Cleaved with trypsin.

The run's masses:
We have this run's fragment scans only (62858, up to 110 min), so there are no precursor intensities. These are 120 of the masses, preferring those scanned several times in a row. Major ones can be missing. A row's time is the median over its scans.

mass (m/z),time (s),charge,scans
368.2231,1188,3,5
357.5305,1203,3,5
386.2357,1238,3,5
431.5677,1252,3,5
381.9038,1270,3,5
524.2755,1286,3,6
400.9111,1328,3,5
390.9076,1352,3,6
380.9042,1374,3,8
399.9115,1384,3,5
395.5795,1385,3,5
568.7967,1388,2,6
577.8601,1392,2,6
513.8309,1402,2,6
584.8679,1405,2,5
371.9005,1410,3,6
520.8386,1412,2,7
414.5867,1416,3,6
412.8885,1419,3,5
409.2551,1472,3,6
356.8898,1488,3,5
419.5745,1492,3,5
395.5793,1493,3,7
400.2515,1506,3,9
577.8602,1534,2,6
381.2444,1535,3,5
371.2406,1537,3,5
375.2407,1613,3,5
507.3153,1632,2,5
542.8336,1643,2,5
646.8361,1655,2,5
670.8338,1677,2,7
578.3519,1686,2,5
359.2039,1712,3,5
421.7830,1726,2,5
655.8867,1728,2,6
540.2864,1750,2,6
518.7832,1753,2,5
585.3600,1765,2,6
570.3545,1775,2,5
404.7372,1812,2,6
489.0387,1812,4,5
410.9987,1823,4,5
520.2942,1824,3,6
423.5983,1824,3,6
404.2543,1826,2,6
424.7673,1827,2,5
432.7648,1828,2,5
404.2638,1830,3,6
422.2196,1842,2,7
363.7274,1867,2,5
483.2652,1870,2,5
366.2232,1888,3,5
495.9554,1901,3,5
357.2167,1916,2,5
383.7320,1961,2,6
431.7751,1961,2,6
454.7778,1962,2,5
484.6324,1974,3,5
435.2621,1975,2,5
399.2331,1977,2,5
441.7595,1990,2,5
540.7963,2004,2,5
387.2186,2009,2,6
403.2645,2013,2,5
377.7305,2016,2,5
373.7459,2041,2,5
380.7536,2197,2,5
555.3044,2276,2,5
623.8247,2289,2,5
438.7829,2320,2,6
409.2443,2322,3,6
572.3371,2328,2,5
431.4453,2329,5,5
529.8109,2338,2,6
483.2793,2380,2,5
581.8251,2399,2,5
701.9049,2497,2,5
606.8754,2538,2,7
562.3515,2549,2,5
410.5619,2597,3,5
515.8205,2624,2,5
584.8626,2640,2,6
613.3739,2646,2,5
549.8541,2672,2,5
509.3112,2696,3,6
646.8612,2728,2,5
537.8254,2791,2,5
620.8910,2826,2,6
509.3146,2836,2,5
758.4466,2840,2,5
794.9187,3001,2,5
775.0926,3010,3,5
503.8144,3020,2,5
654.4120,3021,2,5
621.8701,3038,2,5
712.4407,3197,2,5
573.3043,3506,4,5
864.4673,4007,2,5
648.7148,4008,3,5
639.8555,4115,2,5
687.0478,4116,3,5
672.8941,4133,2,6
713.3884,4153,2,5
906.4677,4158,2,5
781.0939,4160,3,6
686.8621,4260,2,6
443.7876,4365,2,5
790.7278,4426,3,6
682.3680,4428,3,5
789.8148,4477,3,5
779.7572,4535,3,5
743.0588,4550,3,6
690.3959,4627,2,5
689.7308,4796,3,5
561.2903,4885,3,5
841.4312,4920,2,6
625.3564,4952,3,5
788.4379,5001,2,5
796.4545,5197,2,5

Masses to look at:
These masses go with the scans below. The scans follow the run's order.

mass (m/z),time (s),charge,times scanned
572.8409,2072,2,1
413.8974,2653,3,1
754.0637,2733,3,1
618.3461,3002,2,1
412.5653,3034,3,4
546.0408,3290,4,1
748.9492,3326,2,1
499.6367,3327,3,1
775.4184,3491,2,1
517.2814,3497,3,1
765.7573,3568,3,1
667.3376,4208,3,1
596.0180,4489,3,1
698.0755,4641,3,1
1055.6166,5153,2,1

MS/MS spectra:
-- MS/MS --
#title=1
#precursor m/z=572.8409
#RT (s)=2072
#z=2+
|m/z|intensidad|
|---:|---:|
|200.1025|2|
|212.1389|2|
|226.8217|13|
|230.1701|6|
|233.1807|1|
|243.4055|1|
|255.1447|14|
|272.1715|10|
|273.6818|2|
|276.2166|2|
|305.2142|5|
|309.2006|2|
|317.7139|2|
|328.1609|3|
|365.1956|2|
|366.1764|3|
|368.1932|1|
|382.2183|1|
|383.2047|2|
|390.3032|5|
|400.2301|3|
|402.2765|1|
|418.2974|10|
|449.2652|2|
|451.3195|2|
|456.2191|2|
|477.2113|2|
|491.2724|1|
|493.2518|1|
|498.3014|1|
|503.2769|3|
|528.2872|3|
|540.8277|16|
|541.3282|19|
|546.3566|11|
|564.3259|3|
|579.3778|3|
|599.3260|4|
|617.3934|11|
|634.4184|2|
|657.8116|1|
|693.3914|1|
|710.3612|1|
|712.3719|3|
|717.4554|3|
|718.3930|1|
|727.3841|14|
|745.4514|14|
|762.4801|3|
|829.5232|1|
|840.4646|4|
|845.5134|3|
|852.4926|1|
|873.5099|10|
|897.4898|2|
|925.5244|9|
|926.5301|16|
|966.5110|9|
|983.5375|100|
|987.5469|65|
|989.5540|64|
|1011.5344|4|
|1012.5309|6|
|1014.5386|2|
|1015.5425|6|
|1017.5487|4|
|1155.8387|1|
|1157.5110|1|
Plausible peptides:
  (+304.21)-LQAQQPR	near certain, 99%
Peak annotations:
y2-NH3: 255.1447
y2: 272.1715
whole tag: 305.2142
int QAQ: 328.1609
y3-H2O: 382.2183
y3-NH3: 383.2047
a1: 390.3032
y3: 400.2301
b1: 418.2974
int QAQQ: 456.2191
y4: 528.2872
b2: 546.3566
precursor-NH3++: 564.3259
y5: 599.3260
b3: 617.3934
y6-NH3: 710.3612
a4: 717.4554
y6: 727.3841
b4: 745.4514
a5: 845.5134
b5: 873.5099

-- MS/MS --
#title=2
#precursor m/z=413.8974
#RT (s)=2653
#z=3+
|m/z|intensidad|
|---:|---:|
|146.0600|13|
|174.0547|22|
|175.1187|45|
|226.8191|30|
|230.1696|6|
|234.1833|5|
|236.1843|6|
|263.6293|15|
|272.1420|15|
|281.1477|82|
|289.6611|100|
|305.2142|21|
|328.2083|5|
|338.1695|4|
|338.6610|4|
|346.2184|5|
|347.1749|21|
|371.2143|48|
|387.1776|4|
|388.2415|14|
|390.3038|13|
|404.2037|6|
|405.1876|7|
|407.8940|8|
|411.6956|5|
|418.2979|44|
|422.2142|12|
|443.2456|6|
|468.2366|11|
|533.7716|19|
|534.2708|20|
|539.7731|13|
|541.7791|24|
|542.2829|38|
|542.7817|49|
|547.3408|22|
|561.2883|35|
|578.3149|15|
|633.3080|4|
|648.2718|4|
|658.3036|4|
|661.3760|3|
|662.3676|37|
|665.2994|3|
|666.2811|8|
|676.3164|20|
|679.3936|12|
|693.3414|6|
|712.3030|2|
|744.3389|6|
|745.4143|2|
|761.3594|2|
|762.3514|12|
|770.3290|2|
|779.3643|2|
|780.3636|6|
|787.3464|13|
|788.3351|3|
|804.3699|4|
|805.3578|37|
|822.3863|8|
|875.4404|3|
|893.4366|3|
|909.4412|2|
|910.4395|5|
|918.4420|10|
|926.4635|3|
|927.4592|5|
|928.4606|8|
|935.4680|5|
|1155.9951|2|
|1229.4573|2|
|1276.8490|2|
Plausible peptides:
  (+304.21)-LEDW(+3.99)GRR	very likely, 90%
Peak annotations:
y1: 175.1187
y4-NH3++: 281.1477
y4++: 289.6611
whole tag: 305.2142
y5-H2O++: 338.1695
y5-NH3++: 338.6610
y5++: 347.1749
y3-NH3: 371.2143
y3: 388.2415
a1: 390.3038
int W(+3.99)GR: 404.2037
precursor-H2O+++: 407.8940
y6++: 411.6956
b1: 418.2979
b2: 547.3408
y4-NH3: 561.2883
y4: 578.3149
b3: 662.3676
y5-NH3: 676.3164
y5: 693.3414
y6-H2O: 804.3699
y6-NH3: 805.3578
y6: 822.3863

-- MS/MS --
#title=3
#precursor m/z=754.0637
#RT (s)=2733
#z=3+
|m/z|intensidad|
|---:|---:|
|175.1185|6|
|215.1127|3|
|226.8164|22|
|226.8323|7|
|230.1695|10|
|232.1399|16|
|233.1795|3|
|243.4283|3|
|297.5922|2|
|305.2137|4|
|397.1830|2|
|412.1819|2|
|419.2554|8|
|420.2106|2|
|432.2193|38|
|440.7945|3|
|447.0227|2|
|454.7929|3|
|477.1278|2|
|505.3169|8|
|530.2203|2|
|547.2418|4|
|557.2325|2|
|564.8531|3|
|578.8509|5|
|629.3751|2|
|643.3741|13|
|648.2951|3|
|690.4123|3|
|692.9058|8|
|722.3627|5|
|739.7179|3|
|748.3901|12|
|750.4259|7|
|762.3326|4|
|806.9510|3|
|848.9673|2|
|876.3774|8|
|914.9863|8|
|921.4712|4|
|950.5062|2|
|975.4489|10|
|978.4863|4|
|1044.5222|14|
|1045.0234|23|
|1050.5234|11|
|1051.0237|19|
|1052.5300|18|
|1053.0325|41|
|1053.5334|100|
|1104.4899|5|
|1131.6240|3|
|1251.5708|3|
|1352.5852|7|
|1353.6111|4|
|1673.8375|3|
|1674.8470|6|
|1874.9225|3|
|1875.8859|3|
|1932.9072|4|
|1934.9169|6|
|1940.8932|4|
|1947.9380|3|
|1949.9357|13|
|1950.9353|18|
Plausible peptides:
  (+304.21)-NGK(+304.21)TFEVNNTDAEGR	near certain, 99%
Peak annotations:
y1: 175.1185
y2-NH3: 215.1127
y2: 232.1399
whole tag: 305.2137
b1: 419.2554
y4: 432.2193
b3++: 454.7929
b4++: 505.3169
y5-NH3: 530.2203
y5: 547.2418
b5++: 578.8509
b6++: 643.3741
y6: 648.2951
b7++: 692.9058
precursor-NH3+++: 748.3901
y7: 762.3326
b9++: 806.9510
b10-NH3++: 848.9673
y8: 876.3774
b11++: 914.9863
y14++: 921.4712
b12++: 950.5062
y9: 975.4489
y10: 1104.4899
y11: 1251.5708

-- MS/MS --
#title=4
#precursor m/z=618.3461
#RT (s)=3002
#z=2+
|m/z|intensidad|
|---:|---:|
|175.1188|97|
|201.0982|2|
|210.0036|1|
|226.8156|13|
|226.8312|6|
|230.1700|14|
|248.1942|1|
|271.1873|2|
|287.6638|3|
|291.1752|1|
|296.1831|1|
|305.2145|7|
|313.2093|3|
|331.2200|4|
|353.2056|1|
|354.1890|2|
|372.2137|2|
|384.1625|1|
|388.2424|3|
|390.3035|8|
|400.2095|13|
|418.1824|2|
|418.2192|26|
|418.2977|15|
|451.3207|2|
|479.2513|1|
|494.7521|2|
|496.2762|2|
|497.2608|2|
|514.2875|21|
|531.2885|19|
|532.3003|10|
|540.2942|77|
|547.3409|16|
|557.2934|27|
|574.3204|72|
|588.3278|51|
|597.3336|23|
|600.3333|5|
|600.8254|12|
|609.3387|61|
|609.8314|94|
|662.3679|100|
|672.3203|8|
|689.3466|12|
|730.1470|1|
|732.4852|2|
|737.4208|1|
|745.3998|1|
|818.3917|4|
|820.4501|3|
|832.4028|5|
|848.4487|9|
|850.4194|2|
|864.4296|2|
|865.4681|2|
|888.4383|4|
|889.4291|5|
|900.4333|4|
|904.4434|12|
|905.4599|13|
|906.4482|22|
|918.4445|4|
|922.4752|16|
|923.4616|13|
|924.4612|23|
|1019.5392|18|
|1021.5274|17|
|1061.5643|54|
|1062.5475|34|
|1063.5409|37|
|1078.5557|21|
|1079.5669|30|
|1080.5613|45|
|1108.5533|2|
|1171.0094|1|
Relative to scan 2, this peptide measures about 3.99 Da lighter. Recurring here: that scan's b1, b2, b3, y1 and y3. Moved by the same mass, divided by the ion's charge: scan 2's y4 to 574.3204, y4++ to 287.6638, y5 to 689.3466, y6 to 818.3917.
Plausible peptides:
  (+304.21)-LEDWGRR	near certain, 99%
Peak annotations:
y1: 175.1188
y4++: 287.6638
whole tag: 305.2145
y2-H2O: 313.2093
y2: 331.2200
y3: 388.2424
a1: 390.3035
int WGR: 400.2095
b1: 418.2977
b6++: 531.2885
b2: 547.3409
y4-NH3: 557.2934
y4: 574.3204
precursor-H2O++: 609.3387
precursor-NH3++: 609.8314
b3: 662.3679
y5-NH3: 672.3203
y5: 689.3466
y6: 818.3917
a4: 820.4501
b4: 848.4487
b5: 905.4599
b6: 1061.5643

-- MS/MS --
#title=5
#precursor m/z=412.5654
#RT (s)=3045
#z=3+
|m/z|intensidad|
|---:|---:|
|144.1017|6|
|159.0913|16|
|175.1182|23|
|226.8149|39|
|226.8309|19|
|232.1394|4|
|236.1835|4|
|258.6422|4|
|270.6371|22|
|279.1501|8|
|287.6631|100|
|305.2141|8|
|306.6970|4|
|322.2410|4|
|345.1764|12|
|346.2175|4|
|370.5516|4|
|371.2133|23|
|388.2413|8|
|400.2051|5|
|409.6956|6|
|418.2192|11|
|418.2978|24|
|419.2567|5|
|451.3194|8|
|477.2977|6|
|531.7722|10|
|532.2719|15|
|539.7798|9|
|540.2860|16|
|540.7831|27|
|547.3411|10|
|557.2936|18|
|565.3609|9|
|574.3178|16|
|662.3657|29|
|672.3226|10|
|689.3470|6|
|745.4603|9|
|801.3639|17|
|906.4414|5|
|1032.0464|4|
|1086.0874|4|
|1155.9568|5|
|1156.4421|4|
Same neutral mass as scan 4, at another charge. Shared peaks include that scan's b1, b2, b3, y1, y3, y4, y4++ and y5.
Plausible peptides:
  (+304.21)-LEDWGRR	near certain, 99%
Peak annotations:
immonium W: 159.0913
y1: 175.1182
y4-NH3++: 279.1501
y4++: 287.6631
whole tag: 305.2141
y5++: 345.1764
y3-NH3: 371.2133
y3: 388.2413
int WGR: 400.2051
y6++: 409.6956
b1: 418.2978
b2: 547.3411
y4-NH3: 557.2936
y4: 574.3178
b3: 662.3657
y5-NH3: 672.3226
y5: 689.3470
y6-NH3: 801.3639

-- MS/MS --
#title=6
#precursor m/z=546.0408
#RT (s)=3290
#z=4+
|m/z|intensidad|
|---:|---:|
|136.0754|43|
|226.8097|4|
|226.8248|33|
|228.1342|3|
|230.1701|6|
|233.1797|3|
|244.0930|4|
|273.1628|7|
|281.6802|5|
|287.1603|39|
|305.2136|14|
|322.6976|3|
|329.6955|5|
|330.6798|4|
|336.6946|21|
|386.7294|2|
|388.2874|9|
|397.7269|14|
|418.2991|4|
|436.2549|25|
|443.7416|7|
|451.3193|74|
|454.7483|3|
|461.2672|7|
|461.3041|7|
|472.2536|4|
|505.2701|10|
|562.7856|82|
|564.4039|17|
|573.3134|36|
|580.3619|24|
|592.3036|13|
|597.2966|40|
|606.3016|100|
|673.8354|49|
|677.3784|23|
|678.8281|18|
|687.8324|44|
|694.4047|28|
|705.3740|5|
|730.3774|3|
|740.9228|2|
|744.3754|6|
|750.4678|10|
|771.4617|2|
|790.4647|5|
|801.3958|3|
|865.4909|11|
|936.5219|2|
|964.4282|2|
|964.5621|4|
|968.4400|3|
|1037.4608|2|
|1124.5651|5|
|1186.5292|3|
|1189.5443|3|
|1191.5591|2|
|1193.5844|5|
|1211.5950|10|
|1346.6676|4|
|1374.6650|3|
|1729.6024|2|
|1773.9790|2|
Plausible peptides:
  (+304.21)-FRADNTDSYINEK(+304.21)	near certain, 99%
Peak annotations:
immonium Y: 136.0754
int IN: 228.1342
int NE: 244.0930
y2-H2O++: 281.6802
whole tag: 305.2136
b4++: 397.7269
y1: 451.3193
b5++: 454.7483
b6++: 505.2701
b7++: 562.7856
y2: 580.3619
b8-H2O++: 597.2966
b8++: 606.3016
y3-NH3: 677.3784
b9-H2O++: 678.8281
b9++: 687.8324
y3: 694.4047
b10++: 744.3754
y4-NH3: 790.4647
b11++: 801.3958
b7: 1124.5651
b8-H2O: 1193.5844
b8: 1211.5950
a9: 1346.6676
b9: 1374.6650

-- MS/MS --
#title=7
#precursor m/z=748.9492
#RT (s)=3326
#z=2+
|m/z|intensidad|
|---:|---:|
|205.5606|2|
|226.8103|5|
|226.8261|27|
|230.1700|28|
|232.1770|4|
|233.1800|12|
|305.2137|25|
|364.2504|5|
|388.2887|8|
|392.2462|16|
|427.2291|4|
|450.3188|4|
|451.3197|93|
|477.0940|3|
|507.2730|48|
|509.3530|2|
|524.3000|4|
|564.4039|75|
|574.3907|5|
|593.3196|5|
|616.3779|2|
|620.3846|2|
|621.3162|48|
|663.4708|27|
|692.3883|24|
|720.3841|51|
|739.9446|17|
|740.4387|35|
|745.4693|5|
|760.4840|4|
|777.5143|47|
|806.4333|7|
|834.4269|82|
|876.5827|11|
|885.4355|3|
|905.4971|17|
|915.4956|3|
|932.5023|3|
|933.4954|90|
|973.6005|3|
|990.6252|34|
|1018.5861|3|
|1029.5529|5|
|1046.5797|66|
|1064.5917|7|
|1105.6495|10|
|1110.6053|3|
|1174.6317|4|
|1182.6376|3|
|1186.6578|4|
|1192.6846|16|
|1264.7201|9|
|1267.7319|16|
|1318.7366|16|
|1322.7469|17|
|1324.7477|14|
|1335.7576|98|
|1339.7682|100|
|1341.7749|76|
Plausible peptides:
  (+304.21)-SDNVNVLK(+304.21)	near certain, 99%
Peak annotations:
whole tag: 305.2137
a1: 364.2504
b1: 392.2462
int NVNV: 427.2291
y1: 451.3197
b2: 507.2730
y2: 564.4039
a3: 593.3196
b3: 621.3162
y3: 663.4708
a4: 692.3883
b4: 720.3841
precursor-H2O++: 739.9446
precursor-NH3++: 740.4387
y4-NH3: 760.4840
y4: 777.5143
a5: 806.4333
b5: 834.4269
y5: 876.5827
a6: 905.4971
b6: 933.4954
y6-NH3: 973.6005
y6: 990.6252
a7: 1018.5861
b7-NH3: 1029.5529
b7: 1046.5797
y7: 1105.6495

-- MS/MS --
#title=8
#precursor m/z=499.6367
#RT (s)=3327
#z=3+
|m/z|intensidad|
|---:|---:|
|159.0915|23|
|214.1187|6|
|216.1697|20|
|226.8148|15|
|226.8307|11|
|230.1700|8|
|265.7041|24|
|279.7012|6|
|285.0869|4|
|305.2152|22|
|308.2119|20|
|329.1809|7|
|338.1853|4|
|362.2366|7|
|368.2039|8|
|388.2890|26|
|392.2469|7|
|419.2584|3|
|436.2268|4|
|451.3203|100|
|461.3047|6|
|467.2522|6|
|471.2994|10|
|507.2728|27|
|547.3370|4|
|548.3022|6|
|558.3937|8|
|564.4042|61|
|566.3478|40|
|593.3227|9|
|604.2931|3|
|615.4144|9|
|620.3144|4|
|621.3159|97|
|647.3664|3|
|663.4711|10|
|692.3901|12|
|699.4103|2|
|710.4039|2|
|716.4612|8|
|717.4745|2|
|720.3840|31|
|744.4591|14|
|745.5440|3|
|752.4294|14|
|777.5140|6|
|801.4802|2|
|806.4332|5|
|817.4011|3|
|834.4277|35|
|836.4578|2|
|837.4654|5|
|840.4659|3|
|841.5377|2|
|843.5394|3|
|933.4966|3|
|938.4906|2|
Same neutral mass as scan 7, in a different charge state and at about the same time. Recurring here: that scan's b3, b4, b5, b6, y1, y2, y3 and y4.
Plausible peptides:
  (+304.21)-SDNVNVLK(+304.21)	near certain, 99%
Peak annotations:
int NV: 214.1187
whole tag: 305.2152
b1: 392.2469
y1: 451.3203
b2: 507.2728
y2: 564.4042
a3: 593.3227
b3-NH3: 604.2931
b3: 621.3159
y3: 663.4711
a4: 692.3901
b4: 720.3840
y4: 777.5140
a5: 806.4332
b5-NH3: 817.4011
b5: 834.4277
b6: 933.4966

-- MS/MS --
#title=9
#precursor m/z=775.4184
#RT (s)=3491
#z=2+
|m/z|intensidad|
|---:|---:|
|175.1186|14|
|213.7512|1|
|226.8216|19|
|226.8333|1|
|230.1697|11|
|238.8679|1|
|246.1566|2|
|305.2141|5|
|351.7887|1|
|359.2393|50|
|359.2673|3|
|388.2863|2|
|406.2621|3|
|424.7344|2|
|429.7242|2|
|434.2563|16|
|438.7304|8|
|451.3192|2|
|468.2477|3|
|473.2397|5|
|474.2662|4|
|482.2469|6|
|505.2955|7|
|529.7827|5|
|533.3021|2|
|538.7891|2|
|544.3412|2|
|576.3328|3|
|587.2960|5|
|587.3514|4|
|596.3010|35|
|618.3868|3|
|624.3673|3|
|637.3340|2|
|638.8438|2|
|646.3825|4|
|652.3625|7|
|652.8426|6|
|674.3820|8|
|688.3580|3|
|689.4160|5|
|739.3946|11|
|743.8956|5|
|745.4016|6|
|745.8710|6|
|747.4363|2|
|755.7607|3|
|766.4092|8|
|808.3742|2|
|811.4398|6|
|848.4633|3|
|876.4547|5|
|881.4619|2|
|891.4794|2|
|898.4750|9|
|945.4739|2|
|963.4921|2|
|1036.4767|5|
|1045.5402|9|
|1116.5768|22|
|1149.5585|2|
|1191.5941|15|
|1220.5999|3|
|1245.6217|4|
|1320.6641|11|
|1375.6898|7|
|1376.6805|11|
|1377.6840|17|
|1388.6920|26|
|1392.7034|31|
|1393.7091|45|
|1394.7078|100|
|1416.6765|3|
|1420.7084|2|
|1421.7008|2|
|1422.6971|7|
Plausible peptides:
  (+304.21)-EAFSHSLDLAR	near certain, 99%
Peak annotations:
y1: 175.1186
y2: 246.1566
whole tag: 305.2141
y3: 359.2393
a1: 406.2621
b5-H2O++: 429.7242
b1: 434.2563
b5++: 438.7304
b6-H2O++: 473.2397
y4: 474.2662
b6++: 482.2469
b2: 505.2955
b7-H2O++: 529.7827
b7++: 538.7891
b8-H2O++: 587.2960
y5: 587.3514
b8++: 596.3010
a3: 624.3673
b3: 652.3625
b9++: 652.8426
y6: 674.3820
b10++: 688.3580
b4: 739.3946
precursor-H2O++: 766.4092
y7: 811.4398
a5: 848.4633
b5: 876.4547
y8: 898.4750
b6-H2O: 945.4739
b6: 963.4921
y9: 1045.5402
y10: 1116.5768
b8: 1191.5941

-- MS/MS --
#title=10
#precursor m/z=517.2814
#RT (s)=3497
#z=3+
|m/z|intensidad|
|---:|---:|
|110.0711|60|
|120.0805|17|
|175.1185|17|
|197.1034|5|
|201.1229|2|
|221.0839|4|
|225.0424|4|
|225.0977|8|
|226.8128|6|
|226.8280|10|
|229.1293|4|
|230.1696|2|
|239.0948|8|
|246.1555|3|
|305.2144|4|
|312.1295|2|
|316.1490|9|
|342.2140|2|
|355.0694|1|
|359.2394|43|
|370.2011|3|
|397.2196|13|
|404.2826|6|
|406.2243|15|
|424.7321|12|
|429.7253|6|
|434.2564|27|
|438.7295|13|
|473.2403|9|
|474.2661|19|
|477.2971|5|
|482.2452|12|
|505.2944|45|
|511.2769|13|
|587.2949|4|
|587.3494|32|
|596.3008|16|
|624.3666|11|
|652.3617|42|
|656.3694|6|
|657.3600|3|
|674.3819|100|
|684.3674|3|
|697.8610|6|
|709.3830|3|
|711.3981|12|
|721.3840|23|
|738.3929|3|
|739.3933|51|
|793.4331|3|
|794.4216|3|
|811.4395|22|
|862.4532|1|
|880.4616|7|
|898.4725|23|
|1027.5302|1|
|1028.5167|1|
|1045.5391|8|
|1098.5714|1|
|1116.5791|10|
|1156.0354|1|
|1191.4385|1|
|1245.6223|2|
The same neutral mass as scan 9, in a different charge state and at about the same time. Shared peaks include scan 9's y3, y4, y5, y6, y7, y8, y9 and y10.
Plausible peptides:
  (+304.21)-EAFSHSLDLAR	near certain, 99%
Peak annotations:
immonium H: 110.0711
immonium F: 120.0805
y1: 175.1185
int SH-CO: 197.1034
int SL: 201.1229
int SH: 225.0977
y2-NH3: 229.1293
y2: 246.1555
whole tag: 305.2144
int SHS: 312.1295
int SLD: 316.1490
y3-NH3: 342.2140
y3: 359.2394
y7-H2O++: 397.2196
y7++: 406.2243
b5-H2O++: 429.7253
b1: 434.2564
b5++: 438.7295
b6-H2O++: 473.2403
y4: 474.2661
a2: 477.2971
b6++: 482.2452
b2: 505.2944
precursor-H2O+++: 511.2769
b8-H2O++: 587.2949
y5: 587.3494
b8++: 596.3008
a3: 624.3666
b3: 652.3617
y6-H2O: 656.3694
y6-NH3: 657.3600
y6: 674.3819
a4: 711.3981
b4-H2O: 721.3840
b4: 739.3933
y7-H2O: 793.4331
y7-NH3: 794.4216
y7: 811.4395
y8-H2O: 880.4616
y8: 898.4725
y9-H2O: 1027.5302
y9-NH3: 1028.5167
y9: 1045.5391
y10-H2O: 1098.5714
y10: 1116.5791

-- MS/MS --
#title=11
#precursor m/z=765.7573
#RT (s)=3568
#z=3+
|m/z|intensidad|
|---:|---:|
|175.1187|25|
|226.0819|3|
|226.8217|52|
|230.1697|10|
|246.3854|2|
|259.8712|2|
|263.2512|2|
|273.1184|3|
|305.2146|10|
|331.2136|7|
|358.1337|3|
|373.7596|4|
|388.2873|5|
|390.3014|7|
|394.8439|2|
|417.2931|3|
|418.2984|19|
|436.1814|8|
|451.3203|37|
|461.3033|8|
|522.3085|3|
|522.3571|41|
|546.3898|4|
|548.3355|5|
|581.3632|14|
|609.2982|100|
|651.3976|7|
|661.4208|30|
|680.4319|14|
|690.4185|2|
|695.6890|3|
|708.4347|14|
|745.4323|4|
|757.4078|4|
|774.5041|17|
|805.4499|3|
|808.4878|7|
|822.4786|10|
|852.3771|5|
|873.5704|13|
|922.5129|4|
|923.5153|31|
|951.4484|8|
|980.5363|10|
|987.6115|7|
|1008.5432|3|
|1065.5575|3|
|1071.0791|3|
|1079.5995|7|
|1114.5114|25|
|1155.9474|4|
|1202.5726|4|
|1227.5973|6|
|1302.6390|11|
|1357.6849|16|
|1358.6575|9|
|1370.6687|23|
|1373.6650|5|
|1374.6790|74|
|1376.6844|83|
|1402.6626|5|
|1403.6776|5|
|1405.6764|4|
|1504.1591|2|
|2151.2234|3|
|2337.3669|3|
Plausible peptides:
  LK(+304.21)DLVNQDGGENWAK(+304.21)	near certain, 99%
Peak annotations:
whole tag: 305.2146
b3++: 331.2136
int NQD: 358.1337
y1: 451.3203
y2: 522.3571
b2: 546.3898
b3: 661.4208
y3: 708.4347
b4: 774.5041
y4-NH3: 805.4499
y4: 822.4786
b5: 873.5704
b6: 987.6115
y6: 1008.5432
y7: 1065.5575
y10-NH3: 1405.6764

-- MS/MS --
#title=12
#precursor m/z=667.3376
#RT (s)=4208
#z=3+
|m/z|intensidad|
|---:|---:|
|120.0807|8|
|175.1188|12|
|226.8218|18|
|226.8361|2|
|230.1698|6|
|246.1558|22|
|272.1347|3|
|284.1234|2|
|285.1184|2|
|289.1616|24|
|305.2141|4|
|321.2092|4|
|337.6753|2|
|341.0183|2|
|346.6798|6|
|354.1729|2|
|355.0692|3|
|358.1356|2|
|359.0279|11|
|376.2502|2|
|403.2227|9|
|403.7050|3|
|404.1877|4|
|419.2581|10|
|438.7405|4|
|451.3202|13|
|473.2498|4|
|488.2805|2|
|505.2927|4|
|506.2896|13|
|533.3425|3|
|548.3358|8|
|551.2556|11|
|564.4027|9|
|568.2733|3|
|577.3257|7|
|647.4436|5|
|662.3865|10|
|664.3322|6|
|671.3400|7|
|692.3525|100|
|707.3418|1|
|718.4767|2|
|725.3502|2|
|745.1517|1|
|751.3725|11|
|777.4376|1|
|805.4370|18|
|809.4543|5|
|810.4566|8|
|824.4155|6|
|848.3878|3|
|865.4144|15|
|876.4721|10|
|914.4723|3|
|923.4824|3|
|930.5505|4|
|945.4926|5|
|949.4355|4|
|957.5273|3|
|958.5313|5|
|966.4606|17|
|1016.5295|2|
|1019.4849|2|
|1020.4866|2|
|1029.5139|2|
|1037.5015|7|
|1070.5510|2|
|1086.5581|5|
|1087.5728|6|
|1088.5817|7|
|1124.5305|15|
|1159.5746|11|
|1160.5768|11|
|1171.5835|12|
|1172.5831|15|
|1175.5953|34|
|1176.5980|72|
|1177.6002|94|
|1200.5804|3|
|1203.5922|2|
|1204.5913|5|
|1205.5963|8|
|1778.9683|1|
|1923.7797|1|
Plausible peptides:
  (+304.21)-NSADLASATNSLFDNR	near certain, 99%
Peak annotations:
immonium F: 120.0807
y1: 175.1188
y2-NH3: 272.1347
y2: 289.1616
whole tag: 305.2141
y3: 404.1877
b1: 419.2581
b2-H2O: 488.2805
b2: 506.2896
y4: 551.2556
b3: 577.3257
b4: 692.3525
y6: 751.3725
a5: 777.4376
b5: 805.4370
y7-NH3: 848.3878
y7: 865.4144
b6: 876.4721
b7-H2O: 945.4926
y8-NH3: 949.4355
y8: 966.4606
b8-H2O: 1016.5295
y9-H2O: 1019.4849
y9: 1037.5015
y10: 1124.5305

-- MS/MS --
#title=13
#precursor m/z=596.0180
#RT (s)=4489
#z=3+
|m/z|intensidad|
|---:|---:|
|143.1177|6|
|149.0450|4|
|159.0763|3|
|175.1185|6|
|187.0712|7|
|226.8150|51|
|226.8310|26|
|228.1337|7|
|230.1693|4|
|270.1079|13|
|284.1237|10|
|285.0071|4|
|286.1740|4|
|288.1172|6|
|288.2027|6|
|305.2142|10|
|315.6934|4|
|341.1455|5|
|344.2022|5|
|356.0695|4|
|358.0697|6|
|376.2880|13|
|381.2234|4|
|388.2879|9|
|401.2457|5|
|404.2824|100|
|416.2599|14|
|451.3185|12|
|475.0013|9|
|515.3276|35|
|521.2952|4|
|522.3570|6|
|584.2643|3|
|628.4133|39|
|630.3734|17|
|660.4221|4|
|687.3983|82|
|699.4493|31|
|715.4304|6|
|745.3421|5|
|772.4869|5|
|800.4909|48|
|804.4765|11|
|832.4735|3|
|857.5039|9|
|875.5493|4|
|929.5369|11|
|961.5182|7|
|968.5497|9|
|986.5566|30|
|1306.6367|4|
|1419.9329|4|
Plausible peptides:
  (+304.21)-VPEGIGETAIVQIR	near certain, 99%
Peak annotations:
int EG-CO: 159.0763
y1: 175.1185
int EG: 187.0712
int VQ: 228.1337
int GET-H2O: 270.1079
int PEG: 284.1237
int TAI: 286.1740
int GET: 288.1172
y2: 288.2027
whole tag: 305.2142
a1: 376.2880
b1: 404.2824
y3: 416.2599
y4: 515.3276
y5: 628.4133
b3: 630.3734
b4: 687.3983
y6: 699.4493
b6: 857.5039
y8: 929.5369

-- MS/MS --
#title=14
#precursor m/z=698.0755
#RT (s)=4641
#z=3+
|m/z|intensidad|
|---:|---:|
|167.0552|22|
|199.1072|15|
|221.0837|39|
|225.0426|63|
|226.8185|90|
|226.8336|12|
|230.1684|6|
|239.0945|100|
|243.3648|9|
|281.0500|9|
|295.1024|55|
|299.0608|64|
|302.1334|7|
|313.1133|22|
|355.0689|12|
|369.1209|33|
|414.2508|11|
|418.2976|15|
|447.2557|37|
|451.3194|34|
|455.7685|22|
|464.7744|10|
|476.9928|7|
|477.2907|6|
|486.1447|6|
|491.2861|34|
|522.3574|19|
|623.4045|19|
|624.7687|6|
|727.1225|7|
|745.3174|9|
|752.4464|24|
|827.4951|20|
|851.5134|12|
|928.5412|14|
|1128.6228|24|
Plausible peptides:
  (+304.21)-LID(-18.01)QATAEIVETAK(+304.21)	very likely, 85%
Peak annotations:
int TAE: 302.1334
b1: 418.2976
y1: 451.3194
y2: 522.3574
y3: 623.4045
y4: 752.4464
b5: 827.4951
y5: 851.5134
b6: 928.5412
b8: 1128.6228

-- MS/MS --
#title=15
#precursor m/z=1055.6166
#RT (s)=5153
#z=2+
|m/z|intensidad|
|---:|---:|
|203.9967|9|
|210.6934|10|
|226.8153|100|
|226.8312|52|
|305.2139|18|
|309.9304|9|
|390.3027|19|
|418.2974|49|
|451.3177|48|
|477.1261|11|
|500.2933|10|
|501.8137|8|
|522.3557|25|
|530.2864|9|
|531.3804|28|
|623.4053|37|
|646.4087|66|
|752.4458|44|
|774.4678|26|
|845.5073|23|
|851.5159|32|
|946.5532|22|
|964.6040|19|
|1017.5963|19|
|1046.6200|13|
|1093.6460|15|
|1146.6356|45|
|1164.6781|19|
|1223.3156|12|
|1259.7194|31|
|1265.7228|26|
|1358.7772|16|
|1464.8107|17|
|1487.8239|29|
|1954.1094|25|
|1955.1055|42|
Against scan 14, the neutral mass is about 18.01 Da heavier. Shared peaks include that scan's b1, y1, y2, y3, y4 and y5. Moved by the same mass: scan 14's b5 to 845.5073, b6 to 946.5532, b8 to 1146.6356.
Plausible peptides:
  (+304.21)-LIDQATAEIVETAK(+304.21)	near certain, 99%
Peak annotations:
whole tag: 305.2139
a1: 390.3027
b1: 418.2974
y1: 451.3177
y2: 522.3557
b2: 531.3804
y3: 623.4053
b3: 646.4087
y4: 752.4458
b4: 774.4678
b5: 845.5073
y5: 851.5159
b6: 946.5532
y6: 964.6040
b7: 1017.5963
precursor-H2O++: 1046.6200
y7: 1093.6460
b8: 1146.6356
y8: 1164.6781
b9: 1259.7194
y9: 1265.7228
b10: 1358.7772
y11: 1464.8107
b11: 1487.8239

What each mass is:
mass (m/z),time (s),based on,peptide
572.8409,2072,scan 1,(+304.21)-LQAQQPR
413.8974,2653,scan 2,(+304.21)-LEDW(+3.99)GRR
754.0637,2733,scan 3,(+304.21)-NGK(+304.21)TFEVNNTDAEGR
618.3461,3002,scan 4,(+304.21)-LEDWGRR
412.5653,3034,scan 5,(+304.21)-LEDWGRR
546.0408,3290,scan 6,(+304.21)-FRADNTDSYINEK(+304.21)
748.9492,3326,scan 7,(+304.21)-SDNVNVLK(+304.21)
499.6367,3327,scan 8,(+304.21)-SDNVNVLK(+304.21)
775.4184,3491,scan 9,(+304.21)-EAFSHSLDLAR
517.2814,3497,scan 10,(+304.21)-EAFSHSLDLAR
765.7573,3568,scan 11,LK(+304.21)DLVNQDGGENWAK(+304.21)
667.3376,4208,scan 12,(+304.21)-NSADLASATNSLFDNR
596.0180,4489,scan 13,(+304.21)-VPEGIGETAIVQIR
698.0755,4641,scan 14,(+304.21)-LID(-18.01)QATAEIVETAK(+304.21)
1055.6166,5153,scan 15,(+304.21)-LIDQATAEIVETAK(+304.21)